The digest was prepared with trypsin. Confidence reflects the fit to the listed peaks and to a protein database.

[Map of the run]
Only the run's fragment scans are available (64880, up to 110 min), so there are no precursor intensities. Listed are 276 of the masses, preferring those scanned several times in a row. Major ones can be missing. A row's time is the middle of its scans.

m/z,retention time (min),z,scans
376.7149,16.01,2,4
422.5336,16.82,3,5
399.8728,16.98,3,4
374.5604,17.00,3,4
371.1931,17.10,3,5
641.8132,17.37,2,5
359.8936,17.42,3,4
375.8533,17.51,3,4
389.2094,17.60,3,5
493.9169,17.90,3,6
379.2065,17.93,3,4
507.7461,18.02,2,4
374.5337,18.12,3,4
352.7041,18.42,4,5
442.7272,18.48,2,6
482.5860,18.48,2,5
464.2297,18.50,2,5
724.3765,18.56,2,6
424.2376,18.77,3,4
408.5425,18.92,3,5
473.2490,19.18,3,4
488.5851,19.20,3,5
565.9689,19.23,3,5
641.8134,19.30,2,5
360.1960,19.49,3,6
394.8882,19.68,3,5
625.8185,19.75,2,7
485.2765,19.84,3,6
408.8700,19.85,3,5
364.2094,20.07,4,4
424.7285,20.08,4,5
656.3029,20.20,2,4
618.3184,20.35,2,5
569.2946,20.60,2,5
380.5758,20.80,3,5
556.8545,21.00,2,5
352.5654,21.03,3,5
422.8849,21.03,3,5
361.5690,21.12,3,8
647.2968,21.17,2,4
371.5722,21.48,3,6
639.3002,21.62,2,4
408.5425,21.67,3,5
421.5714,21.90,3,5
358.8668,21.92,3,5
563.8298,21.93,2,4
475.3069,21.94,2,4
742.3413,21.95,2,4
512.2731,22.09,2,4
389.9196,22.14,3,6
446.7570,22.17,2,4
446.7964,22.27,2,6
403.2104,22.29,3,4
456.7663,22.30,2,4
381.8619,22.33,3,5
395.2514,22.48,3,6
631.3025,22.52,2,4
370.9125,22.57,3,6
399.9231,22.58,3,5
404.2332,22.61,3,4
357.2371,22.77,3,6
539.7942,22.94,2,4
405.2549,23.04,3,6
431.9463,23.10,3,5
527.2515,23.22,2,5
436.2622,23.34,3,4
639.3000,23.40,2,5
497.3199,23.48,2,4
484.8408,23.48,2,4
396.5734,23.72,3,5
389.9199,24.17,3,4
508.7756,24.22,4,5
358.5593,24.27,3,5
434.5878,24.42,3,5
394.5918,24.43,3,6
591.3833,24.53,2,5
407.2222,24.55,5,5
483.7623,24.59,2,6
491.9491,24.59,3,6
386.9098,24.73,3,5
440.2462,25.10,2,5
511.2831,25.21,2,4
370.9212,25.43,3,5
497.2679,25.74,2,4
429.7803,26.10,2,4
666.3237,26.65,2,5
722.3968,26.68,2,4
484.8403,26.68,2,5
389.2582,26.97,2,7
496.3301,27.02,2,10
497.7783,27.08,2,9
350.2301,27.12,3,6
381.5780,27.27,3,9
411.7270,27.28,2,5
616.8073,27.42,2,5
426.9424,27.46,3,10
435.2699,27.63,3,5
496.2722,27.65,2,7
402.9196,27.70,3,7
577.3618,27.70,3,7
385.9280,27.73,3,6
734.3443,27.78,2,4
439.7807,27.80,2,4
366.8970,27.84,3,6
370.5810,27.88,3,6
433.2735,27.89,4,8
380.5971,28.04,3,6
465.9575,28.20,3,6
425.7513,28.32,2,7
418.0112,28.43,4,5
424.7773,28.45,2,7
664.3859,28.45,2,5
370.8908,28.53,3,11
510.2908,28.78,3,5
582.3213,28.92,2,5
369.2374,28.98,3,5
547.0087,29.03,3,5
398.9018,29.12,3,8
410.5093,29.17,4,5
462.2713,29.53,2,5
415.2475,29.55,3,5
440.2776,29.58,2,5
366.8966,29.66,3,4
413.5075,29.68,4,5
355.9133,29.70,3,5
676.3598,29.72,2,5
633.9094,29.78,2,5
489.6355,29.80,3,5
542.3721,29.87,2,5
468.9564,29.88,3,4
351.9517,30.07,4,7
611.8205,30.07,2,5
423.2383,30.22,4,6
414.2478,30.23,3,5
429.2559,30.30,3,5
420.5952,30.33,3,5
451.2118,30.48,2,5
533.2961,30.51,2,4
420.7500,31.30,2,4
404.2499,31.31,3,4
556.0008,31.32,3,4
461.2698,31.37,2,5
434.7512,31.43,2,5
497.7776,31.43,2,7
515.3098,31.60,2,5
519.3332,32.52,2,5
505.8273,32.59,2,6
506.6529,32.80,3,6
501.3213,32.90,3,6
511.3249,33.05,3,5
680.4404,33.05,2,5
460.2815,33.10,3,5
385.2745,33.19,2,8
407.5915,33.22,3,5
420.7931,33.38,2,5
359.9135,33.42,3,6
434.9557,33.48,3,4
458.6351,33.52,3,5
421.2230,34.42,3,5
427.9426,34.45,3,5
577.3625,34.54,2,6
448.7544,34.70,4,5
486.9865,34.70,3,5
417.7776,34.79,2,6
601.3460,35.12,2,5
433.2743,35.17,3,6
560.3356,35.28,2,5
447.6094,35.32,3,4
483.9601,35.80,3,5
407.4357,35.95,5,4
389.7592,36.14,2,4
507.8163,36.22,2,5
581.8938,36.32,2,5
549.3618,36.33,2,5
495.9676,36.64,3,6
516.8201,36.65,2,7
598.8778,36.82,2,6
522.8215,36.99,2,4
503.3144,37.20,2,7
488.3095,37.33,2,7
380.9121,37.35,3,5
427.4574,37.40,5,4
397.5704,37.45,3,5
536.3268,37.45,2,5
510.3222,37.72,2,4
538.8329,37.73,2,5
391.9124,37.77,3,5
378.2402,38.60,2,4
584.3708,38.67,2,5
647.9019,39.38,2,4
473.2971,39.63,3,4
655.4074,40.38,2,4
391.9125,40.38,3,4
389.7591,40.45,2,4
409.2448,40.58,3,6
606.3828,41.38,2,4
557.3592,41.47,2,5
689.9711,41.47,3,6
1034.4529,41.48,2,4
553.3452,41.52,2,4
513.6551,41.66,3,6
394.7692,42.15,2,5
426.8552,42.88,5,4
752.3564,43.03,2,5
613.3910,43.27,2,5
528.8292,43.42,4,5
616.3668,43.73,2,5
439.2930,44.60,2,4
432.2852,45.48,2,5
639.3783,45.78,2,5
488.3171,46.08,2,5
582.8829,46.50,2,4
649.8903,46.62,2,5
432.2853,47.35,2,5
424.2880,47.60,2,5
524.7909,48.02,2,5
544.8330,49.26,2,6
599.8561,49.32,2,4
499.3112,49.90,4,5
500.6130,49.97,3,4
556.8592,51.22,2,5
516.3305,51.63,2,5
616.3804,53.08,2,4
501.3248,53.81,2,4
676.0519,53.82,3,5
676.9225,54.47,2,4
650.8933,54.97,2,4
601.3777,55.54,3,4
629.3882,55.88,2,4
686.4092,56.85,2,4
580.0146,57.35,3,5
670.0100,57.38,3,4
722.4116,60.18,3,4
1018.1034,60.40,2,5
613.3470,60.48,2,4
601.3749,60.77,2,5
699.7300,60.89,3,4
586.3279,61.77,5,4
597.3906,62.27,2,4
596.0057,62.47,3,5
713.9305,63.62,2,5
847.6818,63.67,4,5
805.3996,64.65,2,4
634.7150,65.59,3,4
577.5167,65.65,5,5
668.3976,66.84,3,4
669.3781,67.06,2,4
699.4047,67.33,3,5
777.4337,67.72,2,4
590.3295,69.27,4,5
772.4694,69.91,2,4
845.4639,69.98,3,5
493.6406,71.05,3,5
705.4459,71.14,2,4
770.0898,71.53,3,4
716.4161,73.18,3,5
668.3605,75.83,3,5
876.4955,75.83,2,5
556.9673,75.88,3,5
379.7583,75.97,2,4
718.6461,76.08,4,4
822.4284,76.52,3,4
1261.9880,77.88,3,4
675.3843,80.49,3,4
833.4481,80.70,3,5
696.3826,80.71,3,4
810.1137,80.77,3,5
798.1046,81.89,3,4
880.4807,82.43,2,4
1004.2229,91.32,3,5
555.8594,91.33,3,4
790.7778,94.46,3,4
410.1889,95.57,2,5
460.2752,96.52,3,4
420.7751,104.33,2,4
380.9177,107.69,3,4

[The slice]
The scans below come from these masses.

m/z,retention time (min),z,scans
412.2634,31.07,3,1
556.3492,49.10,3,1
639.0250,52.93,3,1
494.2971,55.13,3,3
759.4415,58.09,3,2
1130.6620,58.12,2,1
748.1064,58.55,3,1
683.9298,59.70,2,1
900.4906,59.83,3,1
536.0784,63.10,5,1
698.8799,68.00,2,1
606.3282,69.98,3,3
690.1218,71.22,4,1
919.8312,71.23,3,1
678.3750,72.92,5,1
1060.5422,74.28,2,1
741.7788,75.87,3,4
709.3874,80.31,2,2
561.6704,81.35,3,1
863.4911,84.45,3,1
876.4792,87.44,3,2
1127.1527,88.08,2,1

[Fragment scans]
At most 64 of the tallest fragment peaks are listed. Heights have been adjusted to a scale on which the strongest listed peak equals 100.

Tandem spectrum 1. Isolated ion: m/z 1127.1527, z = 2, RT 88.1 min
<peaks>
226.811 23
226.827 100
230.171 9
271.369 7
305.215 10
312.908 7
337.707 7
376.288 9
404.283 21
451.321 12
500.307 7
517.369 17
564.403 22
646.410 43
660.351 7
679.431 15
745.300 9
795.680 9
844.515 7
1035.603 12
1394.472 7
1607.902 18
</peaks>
Putative IDs:
* (+304.21)-VLEPTFGGINLEDIK(+304.21) (confident)
Ions assigned: 305.215: intact tag, 376.288: a1, 404.283: b1, 451.321: y1, 517.369: b2, 564.403: y2, 646.410: b3, 679.431: y3, 844.515: b5, 1035.603: y6, 1607.902: y12

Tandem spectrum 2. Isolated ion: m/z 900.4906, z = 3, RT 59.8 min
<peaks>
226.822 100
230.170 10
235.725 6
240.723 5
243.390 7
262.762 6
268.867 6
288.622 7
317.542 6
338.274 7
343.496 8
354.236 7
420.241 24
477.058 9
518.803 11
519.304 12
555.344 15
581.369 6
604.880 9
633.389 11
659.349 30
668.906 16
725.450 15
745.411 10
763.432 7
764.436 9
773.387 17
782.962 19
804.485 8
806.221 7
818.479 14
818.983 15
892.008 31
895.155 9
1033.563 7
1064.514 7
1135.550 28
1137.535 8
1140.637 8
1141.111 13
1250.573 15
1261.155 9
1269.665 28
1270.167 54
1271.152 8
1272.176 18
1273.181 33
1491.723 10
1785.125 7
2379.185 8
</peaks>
Putative IDs:
* (+304.21)-DIK(+304.21)GSVGAIDAYQNPGSATAR (confident)
Ions assigned: 420.241: b1, 555.344: b5²⁺, 604.880: b6²⁺, 633.389: b7²⁺, 659.349: y7, 668.906: b8²⁺, 725.450: b9²⁺, 773.387: y8, 782.962: b10²⁺, 818.479: b11²⁺, 818.983: b11²⁺+i, 1064.514: y10, 1135.550: y11, 1250.573: y12, 1491.723: y15

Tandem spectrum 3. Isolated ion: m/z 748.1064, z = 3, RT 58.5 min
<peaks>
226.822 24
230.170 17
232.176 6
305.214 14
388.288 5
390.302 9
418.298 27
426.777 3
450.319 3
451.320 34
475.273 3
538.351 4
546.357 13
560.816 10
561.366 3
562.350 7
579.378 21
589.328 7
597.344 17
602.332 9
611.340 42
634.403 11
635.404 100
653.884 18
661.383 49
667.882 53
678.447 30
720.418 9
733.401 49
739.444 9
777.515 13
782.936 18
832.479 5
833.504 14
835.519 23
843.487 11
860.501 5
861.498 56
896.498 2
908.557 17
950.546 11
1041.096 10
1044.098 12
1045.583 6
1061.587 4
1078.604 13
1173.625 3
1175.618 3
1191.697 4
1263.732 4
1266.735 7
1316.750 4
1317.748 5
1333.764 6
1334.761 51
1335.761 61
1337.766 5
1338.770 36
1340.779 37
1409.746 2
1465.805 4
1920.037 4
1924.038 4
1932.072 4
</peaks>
Putative IDs:
* (+304.21)-K(+304.21)DD(-18.01)GNTIMVVQK(+304.21) (likely)
* (+304.21)-K(+304.21)DDGNT(-18.01)IMVVQK(+304.21) (unlikely)
Ions assigned under the best match: 305.214: intact tag, 426.777: b2²⁺, 451.320: y1, 560.816: b5²⁺, 561.366: y2-H2O, 562.350: y2-NH3, 579.378: y2, 602.332: b6-H2O²⁺, 611.340: b6²⁺, 667.882: b7²⁺, 678.447: y3, 733.401: b8²⁺, 777.515: y4, 782.936: b9²⁺, 835.519: b2-NH3, 896.498: b11²⁺, 908.557: y5, 1316.750: b7-H2O, 1317.748: b7-H2O+i, 1334.761: b7, 1335.761: b7+i, 1465.805: b8

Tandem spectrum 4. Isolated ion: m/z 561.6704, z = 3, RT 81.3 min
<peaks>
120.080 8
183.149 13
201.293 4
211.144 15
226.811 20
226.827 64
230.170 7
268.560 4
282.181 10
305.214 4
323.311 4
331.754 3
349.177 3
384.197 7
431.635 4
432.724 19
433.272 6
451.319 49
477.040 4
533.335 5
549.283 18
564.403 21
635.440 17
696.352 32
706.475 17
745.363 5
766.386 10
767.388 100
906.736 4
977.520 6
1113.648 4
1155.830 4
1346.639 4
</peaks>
Putative IDs:
* (+304.21)-EDFAPLAAIK(+304.21) (confident)
Ions assigned: 120.080: Imm-F, 183.149: int PL-CO, 211.144: int PL, 282.181: int APL, 305.214: intact tag, 451.319: y1, 549.283: b2, 564.403: y2, 635.440: y3, 696.352: b3, 706.475: y4, 767.388: b4, 977.520: b6

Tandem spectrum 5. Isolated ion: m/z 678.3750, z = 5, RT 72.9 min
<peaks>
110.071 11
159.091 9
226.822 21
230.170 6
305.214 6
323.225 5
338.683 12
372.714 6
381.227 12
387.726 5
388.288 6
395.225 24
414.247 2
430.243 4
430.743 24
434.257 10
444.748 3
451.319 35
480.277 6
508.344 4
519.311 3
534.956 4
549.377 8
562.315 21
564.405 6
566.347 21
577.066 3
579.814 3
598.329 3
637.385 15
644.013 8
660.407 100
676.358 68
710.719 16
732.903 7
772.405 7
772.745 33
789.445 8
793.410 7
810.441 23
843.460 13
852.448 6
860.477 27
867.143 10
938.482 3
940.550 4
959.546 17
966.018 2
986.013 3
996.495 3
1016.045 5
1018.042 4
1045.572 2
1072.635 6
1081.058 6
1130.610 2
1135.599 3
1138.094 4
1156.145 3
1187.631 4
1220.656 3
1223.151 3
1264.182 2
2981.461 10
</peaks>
Putative IDs:
* (+304.21)-EQNIAVLWVTHDK(+304.21)DEINHADK(+304.21) (confident)
Ions assigned: 110.071: Imm-H, 159.091: Imm-W, 305.214: intact tag, 387.726: y4²⁺, 434.257: b1, 444.748: y5²⁺, 451.319: y1, 562.315: b2, 566.347: y2, 598.329: y10³⁺, 637.385: y3, 644.013: y11³⁺, 676.358: b3, 710.719: y13³⁺, 772.745: y14³⁺, 789.445: b4, 810.441: y15³⁺, 843.460: y16³⁺, 860.477: b5, 867.143: y17³⁺, 959.546: b6, 1016.045: y12²⁺, 1072.635: b7, 1130.610: y7

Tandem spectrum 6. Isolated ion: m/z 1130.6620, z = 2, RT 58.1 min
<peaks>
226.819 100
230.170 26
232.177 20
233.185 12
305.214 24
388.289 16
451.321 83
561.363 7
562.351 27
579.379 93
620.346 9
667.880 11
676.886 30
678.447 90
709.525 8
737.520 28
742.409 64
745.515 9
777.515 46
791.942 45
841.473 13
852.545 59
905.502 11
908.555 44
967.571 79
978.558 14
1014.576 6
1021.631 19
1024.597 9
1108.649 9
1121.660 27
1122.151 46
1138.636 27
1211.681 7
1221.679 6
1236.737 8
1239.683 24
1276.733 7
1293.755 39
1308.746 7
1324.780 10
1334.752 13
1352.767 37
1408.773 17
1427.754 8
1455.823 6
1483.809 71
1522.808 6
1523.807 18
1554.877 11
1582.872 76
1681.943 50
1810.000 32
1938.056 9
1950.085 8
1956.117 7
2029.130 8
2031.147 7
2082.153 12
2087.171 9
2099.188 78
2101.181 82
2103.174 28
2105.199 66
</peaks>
Putative IDs:
* (+304.21)-K(+304.21)DDGNTIMVVQK(+304.21) (confident)
Ions assigned: 305.214: intact tag, 451.321: y1, 562.351: y2-NH3, 579.379: y2, 620.346: b6²⁺, 667.880: b7-H2O²⁺, 676.886: b7²⁺, 678.447: y3, 709.525: a1, 737.520: b1, 742.409: b8²⁺, 777.515: y4, 791.942: b9²⁺, 841.473: b10²⁺, 852.545: b2, 905.502: b11²⁺, 908.555: y5, 967.571: b3, 1021.631: y6, 1024.597: b4, 1121.660: precursor-H2O²⁺, 1122.151: precursor-NH3²⁺, 1138.636: b5, 1211.681: a6, 1221.679: b6-H2O, 1236.737: y8, 1239.683: b6, 1276.733: y9-NH3, 1293.755: y9, 1324.780: a7, 1334.752: b7-H2O, 1352.767: b7, 1408.773: y10, 1483.809: b8, 1523.807: y11, 1554.877: a9, 1582.872: b9, 1681.943: b10, 1810.000: b11

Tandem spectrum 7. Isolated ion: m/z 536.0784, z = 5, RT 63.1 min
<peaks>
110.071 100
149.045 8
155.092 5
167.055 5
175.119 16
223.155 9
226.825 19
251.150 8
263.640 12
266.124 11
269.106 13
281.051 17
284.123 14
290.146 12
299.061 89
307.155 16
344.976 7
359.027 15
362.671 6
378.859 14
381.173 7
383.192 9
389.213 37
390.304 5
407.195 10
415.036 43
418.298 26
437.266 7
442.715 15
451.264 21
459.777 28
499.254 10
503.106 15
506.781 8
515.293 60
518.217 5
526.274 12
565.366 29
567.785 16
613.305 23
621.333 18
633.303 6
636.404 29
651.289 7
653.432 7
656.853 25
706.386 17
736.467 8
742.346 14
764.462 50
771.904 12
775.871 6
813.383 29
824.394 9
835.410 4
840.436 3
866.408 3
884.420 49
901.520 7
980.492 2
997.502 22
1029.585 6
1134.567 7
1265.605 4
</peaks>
Putative IDs:
* (+304.21)-IFAQHQPDAVMHLAAESHVDR (confident)
Ions assigned: 110.071: Imm-H, 175.119: y1, 223.155: int HL-CO, 251.150: int HL, 263.640: y4²⁺, 266.124: int QH, 269.106: int MH, 284.123: int PDA, 290.146: y2, 307.155: y5²⁺, 362.671: y6-H2O²⁺, 378.859: y10³⁺, 383.192: int PDAV, 389.213: y3, 390.304: a1, 407.195: y7²⁺, 418.298: b1, 442.715: y8²⁺, 451.264: b5²⁺, 499.254: y9²⁺, 506.781: b6-NH3²⁺, 515.293: b6²⁺, 526.274: y4, 565.366: b2, 567.785: y10²⁺, 613.305: y5, 621.333: b8²⁺, 633.303: y11²⁺, 636.404: b3, 651.289: int PDAVMH, 656.853: b9²⁺, 706.386: b10²⁺, 736.467: a4, 742.346: y6, 764.462: b4, 771.904: b11²⁺, 775.871: y14²⁺, 813.383: y7, 824.394: y15²⁺, 840.436: b12²⁺, 866.408: y8-H2O, 884.420: y8, 901.520: b5, 997.502: y9, 1029.585: b6, 1134.567: y10, 1265.605: y11

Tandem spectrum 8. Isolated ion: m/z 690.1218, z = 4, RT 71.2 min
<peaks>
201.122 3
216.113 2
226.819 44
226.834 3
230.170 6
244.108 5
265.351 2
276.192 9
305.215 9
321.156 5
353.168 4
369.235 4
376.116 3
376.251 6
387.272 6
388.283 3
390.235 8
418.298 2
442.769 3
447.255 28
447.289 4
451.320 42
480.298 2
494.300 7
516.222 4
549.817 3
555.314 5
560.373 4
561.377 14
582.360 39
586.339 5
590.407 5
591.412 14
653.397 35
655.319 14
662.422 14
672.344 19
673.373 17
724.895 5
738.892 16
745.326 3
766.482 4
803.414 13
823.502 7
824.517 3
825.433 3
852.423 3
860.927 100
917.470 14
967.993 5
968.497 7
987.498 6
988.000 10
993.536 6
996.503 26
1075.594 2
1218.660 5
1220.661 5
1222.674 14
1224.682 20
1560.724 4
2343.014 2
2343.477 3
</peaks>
Putative IDs:
* (+304.21)-TSIGRPAPSSSMEDITGIAMK(+304.21) (confident)
Ions assigned: 201.122: int SI, 305.215: intact tag, 376.116: int MED, 451.320: y1, 494.300: b7²⁺, 582.360: y2, 586.339: b9²⁺, 653.397: y3, 673.373: b11²⁺, 738.892: b12²⁺, 766.482: y4, 803.414: b13²⁺, 823.502: y5, 860.927: b14²⁺, 917.470: b15²⁺, 967.993: b16²⁺, 968.497: b16²⁺+i, 987.498: b17-H2O²⁺, 988.000: b17-H2O²⁺+i, 996.503: b17²⁺

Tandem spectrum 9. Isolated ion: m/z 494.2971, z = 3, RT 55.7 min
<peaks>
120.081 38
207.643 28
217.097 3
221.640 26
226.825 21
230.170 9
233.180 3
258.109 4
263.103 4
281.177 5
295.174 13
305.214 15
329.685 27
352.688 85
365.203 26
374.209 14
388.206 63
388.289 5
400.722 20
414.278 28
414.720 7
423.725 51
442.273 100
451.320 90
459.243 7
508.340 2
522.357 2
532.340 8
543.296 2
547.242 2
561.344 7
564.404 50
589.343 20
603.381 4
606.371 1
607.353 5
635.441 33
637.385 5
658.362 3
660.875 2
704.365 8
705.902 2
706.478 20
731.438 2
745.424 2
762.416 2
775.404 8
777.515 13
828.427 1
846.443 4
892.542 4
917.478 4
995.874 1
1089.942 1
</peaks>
Putative IDs:
* (+304.21)-HFN(+0.98)AAALK(+304.21) (confident)
Ions assigned: 120.081: Imm-F, 221.640: b1²⁺, 258.109: int N(+0.98)AA, 263.103: int FN(+0.98), 295.174: b2²⁺, 305.214: intact tag, 352.688: b3²⁺, 388.206: b4²⁺, 414.278: a1, 414.720: b5-H2O²⁺, 423.725: b5²⁺, 442.273: b1, 451.320: y1, 459.243: b6²⁺, 561.344: a2, 564.404: y2, 589.343: b2, 635.441: y3, 704.365: b3, 706.478: y4, 775.404: b4, 777.515: y5, 828.427: b5-H2O, 846.443: b5, 892.542: y6, 917.478: b6

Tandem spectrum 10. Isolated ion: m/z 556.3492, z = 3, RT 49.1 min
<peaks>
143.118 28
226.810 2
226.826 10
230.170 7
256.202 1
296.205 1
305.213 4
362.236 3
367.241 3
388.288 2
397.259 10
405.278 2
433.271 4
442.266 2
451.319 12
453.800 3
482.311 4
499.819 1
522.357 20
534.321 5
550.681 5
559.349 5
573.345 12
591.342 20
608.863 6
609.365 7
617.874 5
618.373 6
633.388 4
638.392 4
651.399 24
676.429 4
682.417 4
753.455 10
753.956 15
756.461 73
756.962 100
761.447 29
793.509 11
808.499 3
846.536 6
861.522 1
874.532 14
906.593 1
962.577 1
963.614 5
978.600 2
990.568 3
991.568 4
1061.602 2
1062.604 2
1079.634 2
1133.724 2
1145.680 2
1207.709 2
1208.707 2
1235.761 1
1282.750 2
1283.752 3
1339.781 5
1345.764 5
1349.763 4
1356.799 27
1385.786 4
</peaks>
Putative IDs:
* (+304.21)-QTVAQTGLLK(+304.21) (likely)
Ions assigned: 305.213: intact tag, 405.278: a1, 433.271: b1, 451.319: y1, 482.311: y6²⁺, 534.321: b2, 633.388: b3, 963.614: y6, 1133.724: y8

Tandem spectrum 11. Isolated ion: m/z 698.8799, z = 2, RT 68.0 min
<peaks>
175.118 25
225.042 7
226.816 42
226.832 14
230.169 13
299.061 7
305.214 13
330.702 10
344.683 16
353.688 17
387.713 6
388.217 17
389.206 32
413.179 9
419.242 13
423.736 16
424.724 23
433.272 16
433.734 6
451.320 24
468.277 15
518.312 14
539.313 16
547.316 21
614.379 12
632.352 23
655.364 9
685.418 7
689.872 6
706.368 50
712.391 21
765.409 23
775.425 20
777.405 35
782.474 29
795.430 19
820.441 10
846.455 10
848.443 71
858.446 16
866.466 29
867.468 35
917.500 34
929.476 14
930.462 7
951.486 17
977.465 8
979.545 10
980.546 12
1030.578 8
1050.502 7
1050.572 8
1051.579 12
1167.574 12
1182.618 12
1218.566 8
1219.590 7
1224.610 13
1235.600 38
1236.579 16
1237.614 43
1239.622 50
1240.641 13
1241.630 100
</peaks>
Putative IDs:
* (+304.21)-YAPEWLASR (probable)
Ions assigned: 175.118: y1, 305.214: intact tag, 468.277: b1, 539.313: b2, 632.352: y5, 689.872: precursor-H2O²⁺, 765.409: b4, 858.446: y7, 929.476: y8, 951.486: b5
Probably co-isolated: (+304.21)-QGTDAAMALAM(+15.99)GHVMLR (3+), giving 419.242: y3, 518.312: y4, 706.368: b4, 712.391: y6, 777.405: b5, 848.443: b6, 930.462: y8

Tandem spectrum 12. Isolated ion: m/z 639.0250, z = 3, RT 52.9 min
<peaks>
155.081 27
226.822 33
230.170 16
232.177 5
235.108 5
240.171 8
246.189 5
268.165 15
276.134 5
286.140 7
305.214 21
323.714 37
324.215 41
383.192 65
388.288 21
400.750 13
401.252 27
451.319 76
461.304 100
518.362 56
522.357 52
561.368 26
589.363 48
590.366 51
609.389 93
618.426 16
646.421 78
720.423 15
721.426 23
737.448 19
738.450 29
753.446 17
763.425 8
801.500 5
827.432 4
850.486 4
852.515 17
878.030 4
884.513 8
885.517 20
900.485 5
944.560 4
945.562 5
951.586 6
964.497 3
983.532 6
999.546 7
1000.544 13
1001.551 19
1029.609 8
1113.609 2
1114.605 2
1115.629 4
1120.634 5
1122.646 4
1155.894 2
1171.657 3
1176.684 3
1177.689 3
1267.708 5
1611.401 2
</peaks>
Putative IDs:
* (+304.21)-ATYIVVHDGM(+15.99)GK(+304.21) (probable)
Ions assigned: 305.214: intact tag, 451.319: y1, 753.446: b4, 763.425: y5-CH4SO, 827.432: y5, 852.515: b5, 900.485: y6-CH4SO, 951.586: b6, 964.497: y6

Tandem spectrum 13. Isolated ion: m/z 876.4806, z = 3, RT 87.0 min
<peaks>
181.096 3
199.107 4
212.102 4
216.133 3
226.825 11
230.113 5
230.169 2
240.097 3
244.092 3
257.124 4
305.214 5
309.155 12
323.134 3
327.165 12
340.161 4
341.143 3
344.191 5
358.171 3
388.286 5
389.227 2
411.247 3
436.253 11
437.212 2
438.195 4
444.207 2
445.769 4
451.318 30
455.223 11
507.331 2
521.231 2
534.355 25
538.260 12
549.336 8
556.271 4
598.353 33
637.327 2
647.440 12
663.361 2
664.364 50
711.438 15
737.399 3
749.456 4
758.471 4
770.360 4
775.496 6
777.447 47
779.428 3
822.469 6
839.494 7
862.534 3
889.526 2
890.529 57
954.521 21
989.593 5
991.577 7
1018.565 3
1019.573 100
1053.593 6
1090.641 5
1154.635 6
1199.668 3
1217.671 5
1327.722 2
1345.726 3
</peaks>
Putative IDs:
* (+304.21)-MLDILEPTQQTVDQLM(+15.99)K(+304.21) (confident)
Ions assigned: 181.096: int PT-H2O, 199.107: int PT, 212.102: int TQ-H2O, 230.113: int TQ, 244.092: int DQ, 257.124: int QQ, 305.214: intact tag, 309.155: int PTQ-H2O, 327.165: int PTQ, 340.161: int TQQ-H2O, 358.171: int TQQ, 436.253: b1, 444.207: int QTVD, 451.318: y1, 455.223: int PTQQ, 534.355: y2-CH4SO, 549.336: b2, 556.271: int PTQQT, 598.353: y2, 647.440: y3-CH4SO, 664.364: b3, 711.438: y3, 749.456: a4, 775.496: y4-CH4SO, 777.447: b4, 822.469: y4-NH3, 839.494: y4, 862.534: a5, 890.529: b5, 954.521: y5, 989.593: y6-CH4SO, 991.577: a6, 1019.573: b6, 1053.593: y6, 1090.641: y7-CH4SO, 1154.635: y7, 1199.668: b8-H2O, 1217.671: b8, 1327.722: b9-H2O, 1345.726: b9

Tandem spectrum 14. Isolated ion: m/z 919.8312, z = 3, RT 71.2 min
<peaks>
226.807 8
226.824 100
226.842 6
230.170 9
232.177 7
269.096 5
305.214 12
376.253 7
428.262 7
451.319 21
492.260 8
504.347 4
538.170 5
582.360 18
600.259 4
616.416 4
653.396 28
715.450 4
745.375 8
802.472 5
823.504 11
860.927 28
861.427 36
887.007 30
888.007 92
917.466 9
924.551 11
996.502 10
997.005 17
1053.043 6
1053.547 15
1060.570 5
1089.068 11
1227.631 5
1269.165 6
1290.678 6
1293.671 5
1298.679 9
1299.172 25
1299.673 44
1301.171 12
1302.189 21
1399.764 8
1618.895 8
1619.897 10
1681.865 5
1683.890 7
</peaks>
The same neutral mass as scan 8, at another charge and at about the same time. Shared peaks include scan 8's b14²⁺, b15²⁺, b17²⁺, y1, y2, y3 and y5.
Putative IDs:
* (+304.21)-TSIGRPAPSSSMEDITGIAMK(+304.21) (probable)
Ions assigned: 305.214: intact tag, 451.319: y1, 582.360: y2, 653.396: y3, 802.472: b5-NH3, 823.504: y5, 860.927: b14²⁺, 861.427: b14²⁺+i, 917.466: b15²⁺, 924.551: y6, 996.502: b17²⁺, 997.005: b17²⁺+i, 1053.043: b18²⁺

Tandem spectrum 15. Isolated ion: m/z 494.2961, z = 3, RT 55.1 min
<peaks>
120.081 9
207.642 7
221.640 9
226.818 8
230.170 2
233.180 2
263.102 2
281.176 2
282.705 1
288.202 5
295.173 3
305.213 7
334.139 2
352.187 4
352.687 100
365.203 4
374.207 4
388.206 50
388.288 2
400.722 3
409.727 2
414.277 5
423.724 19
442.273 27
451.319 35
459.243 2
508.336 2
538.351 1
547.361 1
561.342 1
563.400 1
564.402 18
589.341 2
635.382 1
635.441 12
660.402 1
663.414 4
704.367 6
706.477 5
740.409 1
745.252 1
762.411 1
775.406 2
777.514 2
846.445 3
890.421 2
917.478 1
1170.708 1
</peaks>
Same precursor as scan 9. The peaks in common include that scan's b5²⁺, b6, b6²⁺, y1, y2, y3, y4 and y5.
Putative IDs:
* (+304.21)-HFN(+0.98)AAALK(+304.21) (confident)
Ions assigned: 120.081: Imm-F, 221.640: b1²⁺, 263.102: int FN(+0.98), 282.705: y2²⁺, 295.173: b2²⁺, 305.213: intact tag, 334.139: int FN(+0.98)A, 352.687: b3²⁺, 388.206: b4²⁺, 414.277: a1, 423.724: b5²⁺, 442.273: b1, 451.319: y1, 459.243: b6²⁺, 561.342: a2, 564.402: y2, 589.341: b2, 635.441: y3, 704.367: b3, 706.477: y4, 775.406: b4, 777.514: y5, 846.445: b5, 917.478: b6

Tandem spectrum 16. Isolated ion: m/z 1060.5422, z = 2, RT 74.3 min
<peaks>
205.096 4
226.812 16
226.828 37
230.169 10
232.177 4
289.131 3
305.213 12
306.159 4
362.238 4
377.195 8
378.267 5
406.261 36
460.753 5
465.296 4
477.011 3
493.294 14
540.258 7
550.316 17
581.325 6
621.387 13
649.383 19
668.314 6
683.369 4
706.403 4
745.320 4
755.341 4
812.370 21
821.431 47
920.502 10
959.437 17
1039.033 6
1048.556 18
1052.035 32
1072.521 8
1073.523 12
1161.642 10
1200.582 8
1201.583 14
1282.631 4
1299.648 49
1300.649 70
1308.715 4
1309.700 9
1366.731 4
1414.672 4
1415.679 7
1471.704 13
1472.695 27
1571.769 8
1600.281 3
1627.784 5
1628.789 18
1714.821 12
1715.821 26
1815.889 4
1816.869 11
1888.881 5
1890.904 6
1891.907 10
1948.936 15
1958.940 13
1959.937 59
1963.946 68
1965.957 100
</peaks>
Putative IDs:
* (+304.21)-TSGVGDVQLFGSQYAMR (confident)
Ions assigned: 289.131: y2-NH3, 305.213: intact tag, 306.159: y2, 377.195: y3, 378.267: a1, 406.261: b1, 465.296: a2, 493.294: b2, 540.258: y4, 550.316: b3, 621.387: a4, 649.383: b4, 668.314: y5, 706.403: b5, 755.341: y6, 812.370: y7, 821.431: b6, 920.502: b7, 959.437: y8, 1048.556: b8, 1052.035: precursor-NH3²⁺, 1072.521: y9, 1161.642: b9, 1200.582: y10, 1282.631: y11-NH3, 1299.648: y11, 1300.649: y11+i, 1308.715: b10, 1414.672: y12, 1415.679: y12+i, 1471.704: y13, 1627.784: y15, 1714.821: y16

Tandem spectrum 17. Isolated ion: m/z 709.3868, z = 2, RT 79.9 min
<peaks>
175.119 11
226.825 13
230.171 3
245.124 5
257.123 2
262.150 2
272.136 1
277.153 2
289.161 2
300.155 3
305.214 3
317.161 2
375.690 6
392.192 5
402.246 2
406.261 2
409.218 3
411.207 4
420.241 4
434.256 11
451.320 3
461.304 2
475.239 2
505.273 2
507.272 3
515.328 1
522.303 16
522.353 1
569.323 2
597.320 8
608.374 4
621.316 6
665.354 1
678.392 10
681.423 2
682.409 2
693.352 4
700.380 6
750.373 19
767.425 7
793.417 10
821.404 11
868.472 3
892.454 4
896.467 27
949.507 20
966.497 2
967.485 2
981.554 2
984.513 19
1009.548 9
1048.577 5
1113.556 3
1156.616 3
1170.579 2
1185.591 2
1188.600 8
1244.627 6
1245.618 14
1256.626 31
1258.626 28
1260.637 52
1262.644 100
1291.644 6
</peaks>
Putative IDs:
* (+304.21)-EYLGELFSR (confident)
Ions assigned: 175.119: y1, 245.124: y2-NH3, 262.150: y2, 300.155: int LGE, 305.214: intact tag, 392.192: y3-NH3, 406.261: a1, 409.218: y3, 434.256: b1, 505.273: y4-NH3, 522.303: y4, 569.323: a2, 597.320: b2, 682.409: a3, 700.380: precursor-H2O²⁺, 767.425: b4, 868.472: a5, 896.467: b5, 966.497: y8-H2O, 967.485: y8-NH3, 981.554: a6, 984.513: y8, 1009.548: b6, 1156.616: b7

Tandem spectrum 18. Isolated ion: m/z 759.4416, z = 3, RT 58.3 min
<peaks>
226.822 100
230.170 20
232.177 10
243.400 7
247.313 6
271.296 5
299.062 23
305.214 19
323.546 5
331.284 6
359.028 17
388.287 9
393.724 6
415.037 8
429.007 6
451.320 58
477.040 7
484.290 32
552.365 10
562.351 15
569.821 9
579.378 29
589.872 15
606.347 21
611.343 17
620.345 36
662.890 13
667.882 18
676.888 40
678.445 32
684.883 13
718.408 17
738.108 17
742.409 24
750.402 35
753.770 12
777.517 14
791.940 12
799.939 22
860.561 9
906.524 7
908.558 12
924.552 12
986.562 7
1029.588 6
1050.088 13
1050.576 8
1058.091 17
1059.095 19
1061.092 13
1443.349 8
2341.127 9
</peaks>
Relative to scan 6, this peptide measures about 15.99 Da heavier. Shared peaks include that scan's b6²⁺, b7²⁺, y1, y2, y3 and y4. Moved by the same mass, divided by the ion's charge: scan 6's b8²⁺ to 750.402, b9²⁺ to 799.939, y5 to 924.552.
Putative IDs:
* (+304.21)-K(+304.21)DDGNTIM(+15.99)VVQK(+304.21) (confident)
Ions assigned: 305.214: intact tag, 451.320: y1, 484.290: b3²⁺, 562.351: y2-NH3, 569.821: b5²⁺, 579.378: y2, 611.343: b6-H2O²⁺, 620.345: b6²⁺, 667.882: b7-H2O²⁺, 676.888: b7²⁺, 678.445: y3, 738.108: precursor-CH4SO³⁺, 750.402: b8²⁺, 753.770: precursor-NH3³⁺, 777.517: y4, 799.939: b9²⁺, 924.552: y5

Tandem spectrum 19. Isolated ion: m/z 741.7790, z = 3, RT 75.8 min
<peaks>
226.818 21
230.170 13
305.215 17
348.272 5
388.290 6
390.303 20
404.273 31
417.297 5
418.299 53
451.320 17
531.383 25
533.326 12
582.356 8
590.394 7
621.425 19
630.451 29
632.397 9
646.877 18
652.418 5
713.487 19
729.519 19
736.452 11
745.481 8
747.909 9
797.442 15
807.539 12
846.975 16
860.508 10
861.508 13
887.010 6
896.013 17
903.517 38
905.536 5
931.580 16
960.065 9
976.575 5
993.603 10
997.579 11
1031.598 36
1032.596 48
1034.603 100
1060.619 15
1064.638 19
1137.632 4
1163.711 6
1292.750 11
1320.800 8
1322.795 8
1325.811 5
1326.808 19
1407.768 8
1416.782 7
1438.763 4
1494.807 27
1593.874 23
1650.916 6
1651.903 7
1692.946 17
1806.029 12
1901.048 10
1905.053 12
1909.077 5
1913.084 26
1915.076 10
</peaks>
Putative IDs:
* (+304.21)-IIVVSDEVAADTVRK(+304.21) (confident)
Ions assigned: 305.215: intact tag, 390.303: a1, 404.273: y4²⁺, 418.299: b1, 451.320: y1, 531.383: b2, 582.356: y8²⁺, 590.394: y2-NH3, 630.451: b3, 646.877: y9²⁺, 729.519: b4, 747.909: y11²⁺, 797.442: y12²⁺, 807.539: y4, 846.975: y13²⁺, 887.010: b14²⁺, 903.517: y14²⁺, 905.536: y5-NH3, 931.580: b6, 976.575: y6-NH3, 993.603: y6, 1060.619: b7, 1064.638: y7, 1163.711: y8, 1292.750: y9, 1407.768: y10, 1416.782: b11, 1494.807: y11, 1593.874: y12, 1692.946: y13, 1806.029: y14
Probably co-isolated: (+304.21)-LDVLDGLK(+304.21) (2+), giving 533.326: b2, 621.425: y3, 632.397: b3, 736.452: y4, 745.481: b4, 860.508: b5

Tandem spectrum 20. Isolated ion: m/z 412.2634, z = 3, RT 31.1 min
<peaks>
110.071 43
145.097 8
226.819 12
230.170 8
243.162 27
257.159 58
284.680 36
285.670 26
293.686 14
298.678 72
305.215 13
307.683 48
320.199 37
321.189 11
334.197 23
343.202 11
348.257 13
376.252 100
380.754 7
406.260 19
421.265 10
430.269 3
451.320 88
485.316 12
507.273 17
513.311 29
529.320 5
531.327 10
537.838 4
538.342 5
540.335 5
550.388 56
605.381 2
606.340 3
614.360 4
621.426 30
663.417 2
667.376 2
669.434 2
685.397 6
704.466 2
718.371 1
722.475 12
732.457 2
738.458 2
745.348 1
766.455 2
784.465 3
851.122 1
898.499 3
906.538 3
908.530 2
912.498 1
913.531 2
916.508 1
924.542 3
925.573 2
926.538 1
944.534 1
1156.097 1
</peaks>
Putative IDs:
* AINTLTAVK(+304.21) (probable)
Ions assigned: 305.215: intact tag, 406.260: precursor-H2O³⁺, 451.320: y1, 513.311: b5, 550.388: y2, 614.360: b6, 621.426: y3, 667.376: b7-H2O, 685.397: b7, 704.466: y4-H2O, 722.475: y4, 766.455: b8-H2O, 784.465: b8

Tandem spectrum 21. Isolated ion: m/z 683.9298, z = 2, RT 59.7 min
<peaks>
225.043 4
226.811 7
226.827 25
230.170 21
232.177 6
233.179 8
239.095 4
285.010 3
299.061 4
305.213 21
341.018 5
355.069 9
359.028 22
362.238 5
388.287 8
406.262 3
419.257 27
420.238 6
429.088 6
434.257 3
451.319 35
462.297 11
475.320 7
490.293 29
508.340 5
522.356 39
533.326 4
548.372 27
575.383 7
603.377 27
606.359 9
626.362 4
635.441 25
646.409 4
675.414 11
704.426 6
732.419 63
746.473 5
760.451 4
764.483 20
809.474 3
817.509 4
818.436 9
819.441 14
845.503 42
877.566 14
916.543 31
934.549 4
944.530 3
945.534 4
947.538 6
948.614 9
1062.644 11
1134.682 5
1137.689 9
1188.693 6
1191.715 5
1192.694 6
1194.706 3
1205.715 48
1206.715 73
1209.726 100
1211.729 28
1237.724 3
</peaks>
Putative IDs:
* (+304.21)-NALEIAK(+304.21) (confident)
Ions assigned: 305.213: intact tag, 419.257: b1, 451.319: y1, 462.297: a2, 490.293: b2, 522.356: y2, 575.383: a3, 603.377: b3, 635.441: y3, 675.414: precursor-NH3²⁺, 704.426: a4, 732.419: b4, 746.473: y4-H2O, 764.483: y4, 817.509: a5, 845.503: b5, 877.566: y5, 916.543: b6

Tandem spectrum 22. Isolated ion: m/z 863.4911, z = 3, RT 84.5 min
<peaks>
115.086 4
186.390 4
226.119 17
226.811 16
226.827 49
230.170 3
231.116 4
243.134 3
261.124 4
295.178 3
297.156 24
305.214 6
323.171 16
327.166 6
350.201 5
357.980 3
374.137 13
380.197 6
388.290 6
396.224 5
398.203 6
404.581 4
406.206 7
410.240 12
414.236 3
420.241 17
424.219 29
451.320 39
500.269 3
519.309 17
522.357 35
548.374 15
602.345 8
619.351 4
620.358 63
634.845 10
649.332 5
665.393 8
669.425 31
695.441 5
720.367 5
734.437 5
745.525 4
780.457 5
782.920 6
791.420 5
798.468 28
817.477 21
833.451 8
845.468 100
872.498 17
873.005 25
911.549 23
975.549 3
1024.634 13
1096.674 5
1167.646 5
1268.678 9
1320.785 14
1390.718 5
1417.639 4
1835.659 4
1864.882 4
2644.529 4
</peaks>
Putative IDs:
* (+304.21)-DVTPQPPQTPQALLEFAK(+304.21) (confident)
Ions assigned: 226.119: int PQ, 243.134: int LE, 297.156: int PQA, 305.214: intact tag, 323.171: int PQP, 327.166: int TPQ, 398.203: int TPQA, 410.240: int PQAL, 420.241: b1, 424.219: int TPQP, 451.320: y1, 519.309: b2, 522.357: y2, 602.345: b3-H2O, 620.358: b3, 649.332: int PQPPQT, 669.425: y3, 780.457: y4-H2O, 798.468: y4, 817.477: a5, 845.468: b5, 872.498: y13²⁺, 873.005: y13²⁺+i, 911.549: y5, 1024.634: y6, 1268.678: b9, 1320.785: y9

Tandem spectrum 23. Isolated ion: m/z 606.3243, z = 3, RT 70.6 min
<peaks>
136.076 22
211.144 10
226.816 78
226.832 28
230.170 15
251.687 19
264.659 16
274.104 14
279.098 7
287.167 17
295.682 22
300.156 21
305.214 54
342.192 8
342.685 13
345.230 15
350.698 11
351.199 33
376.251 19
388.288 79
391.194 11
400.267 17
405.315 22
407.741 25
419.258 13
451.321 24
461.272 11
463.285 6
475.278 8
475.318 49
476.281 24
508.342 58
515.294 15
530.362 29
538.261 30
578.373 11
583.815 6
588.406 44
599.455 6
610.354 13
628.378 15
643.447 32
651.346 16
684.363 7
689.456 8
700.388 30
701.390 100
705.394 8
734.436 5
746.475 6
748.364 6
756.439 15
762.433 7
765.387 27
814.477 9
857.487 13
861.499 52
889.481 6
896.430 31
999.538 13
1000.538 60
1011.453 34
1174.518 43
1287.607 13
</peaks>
Putative IDs:
* K(+304.21)PIYDMNIFSER (confident)
Ions assigned: 136.076: Imm-Y, 305.214: intact tag, 391.194: y3, 405.315: a1, 461.272: b5²⁺, 530.362: b2, 538.261: y4, 583.815: b7²⁺, 643.447: b3, 651.346: y5, 748.364: y6-NH3, 765.387: y6, 896.430: y7, 1011.453: y8, 1174.518: y9, 1287.607: y10

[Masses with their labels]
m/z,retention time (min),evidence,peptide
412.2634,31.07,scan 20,AINTLTAVK(+304.21)
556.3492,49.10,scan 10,(+304.21)-QTVAQTGLLK(+304.21) (uncertain)
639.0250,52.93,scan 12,(+304.21)-ATYIVVHDGM(+15.99)GK(+304.21)
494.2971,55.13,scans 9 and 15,(+304.21)-HFN(+0.98)AAALK(+304.21)
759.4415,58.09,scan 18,(+304.21)-K(+304.21)DDGNTIM(+15.99)VVQK(+304.21)
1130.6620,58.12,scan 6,(+304.21)-K(+304.21)DDGNTIMVVQK(+304.21)
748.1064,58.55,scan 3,(+304.21)-K(+304.21)DD(-18.01)GNTIMVVQK(+304.21) (uncertain)
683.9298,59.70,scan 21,(+304.21)-NALEIAK(+304.21)
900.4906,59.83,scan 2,(+304.21)-DIK(+304.21)GSVGAIDAYQNPGSATAR
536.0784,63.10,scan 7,(+304.21)-IFAQHQPDAVMHLAAESHVDR
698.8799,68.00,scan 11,(+304.21)-YAPEWLASR
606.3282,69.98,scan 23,K(+304.21)PIYDMNIFSER
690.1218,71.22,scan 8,(+304.21)-TSIGRPAPSSSMEDITGIAMK(+304.21)
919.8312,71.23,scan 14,(+304.21)-TSIGRPAPSSSMEDITGIAMK(+304.21)
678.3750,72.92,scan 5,(+304.21)-EQNIAVLWVTHDK(+304.21)DEINHADK(+304.21)
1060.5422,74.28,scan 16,(+304.21)-TSGVGDVQLFGSQYAMR
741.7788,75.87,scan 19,(+304.21)-IIVVSDEVAADTVRK(+304.21)
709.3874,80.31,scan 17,(+304.21)-EYLGELFSR
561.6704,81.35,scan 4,(+304.21)-EDFAPLAAIK(+304.21)
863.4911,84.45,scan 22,(+304.21)-DVTPQPPQTPQALLEFAK(+304.21)
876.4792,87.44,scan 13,(+304.21)-MLDILEPTQQTVDQLM(+15.99)K(+304.21)
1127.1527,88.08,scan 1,(+304.21)-VLEPTFGGINLEDIK(+304.21)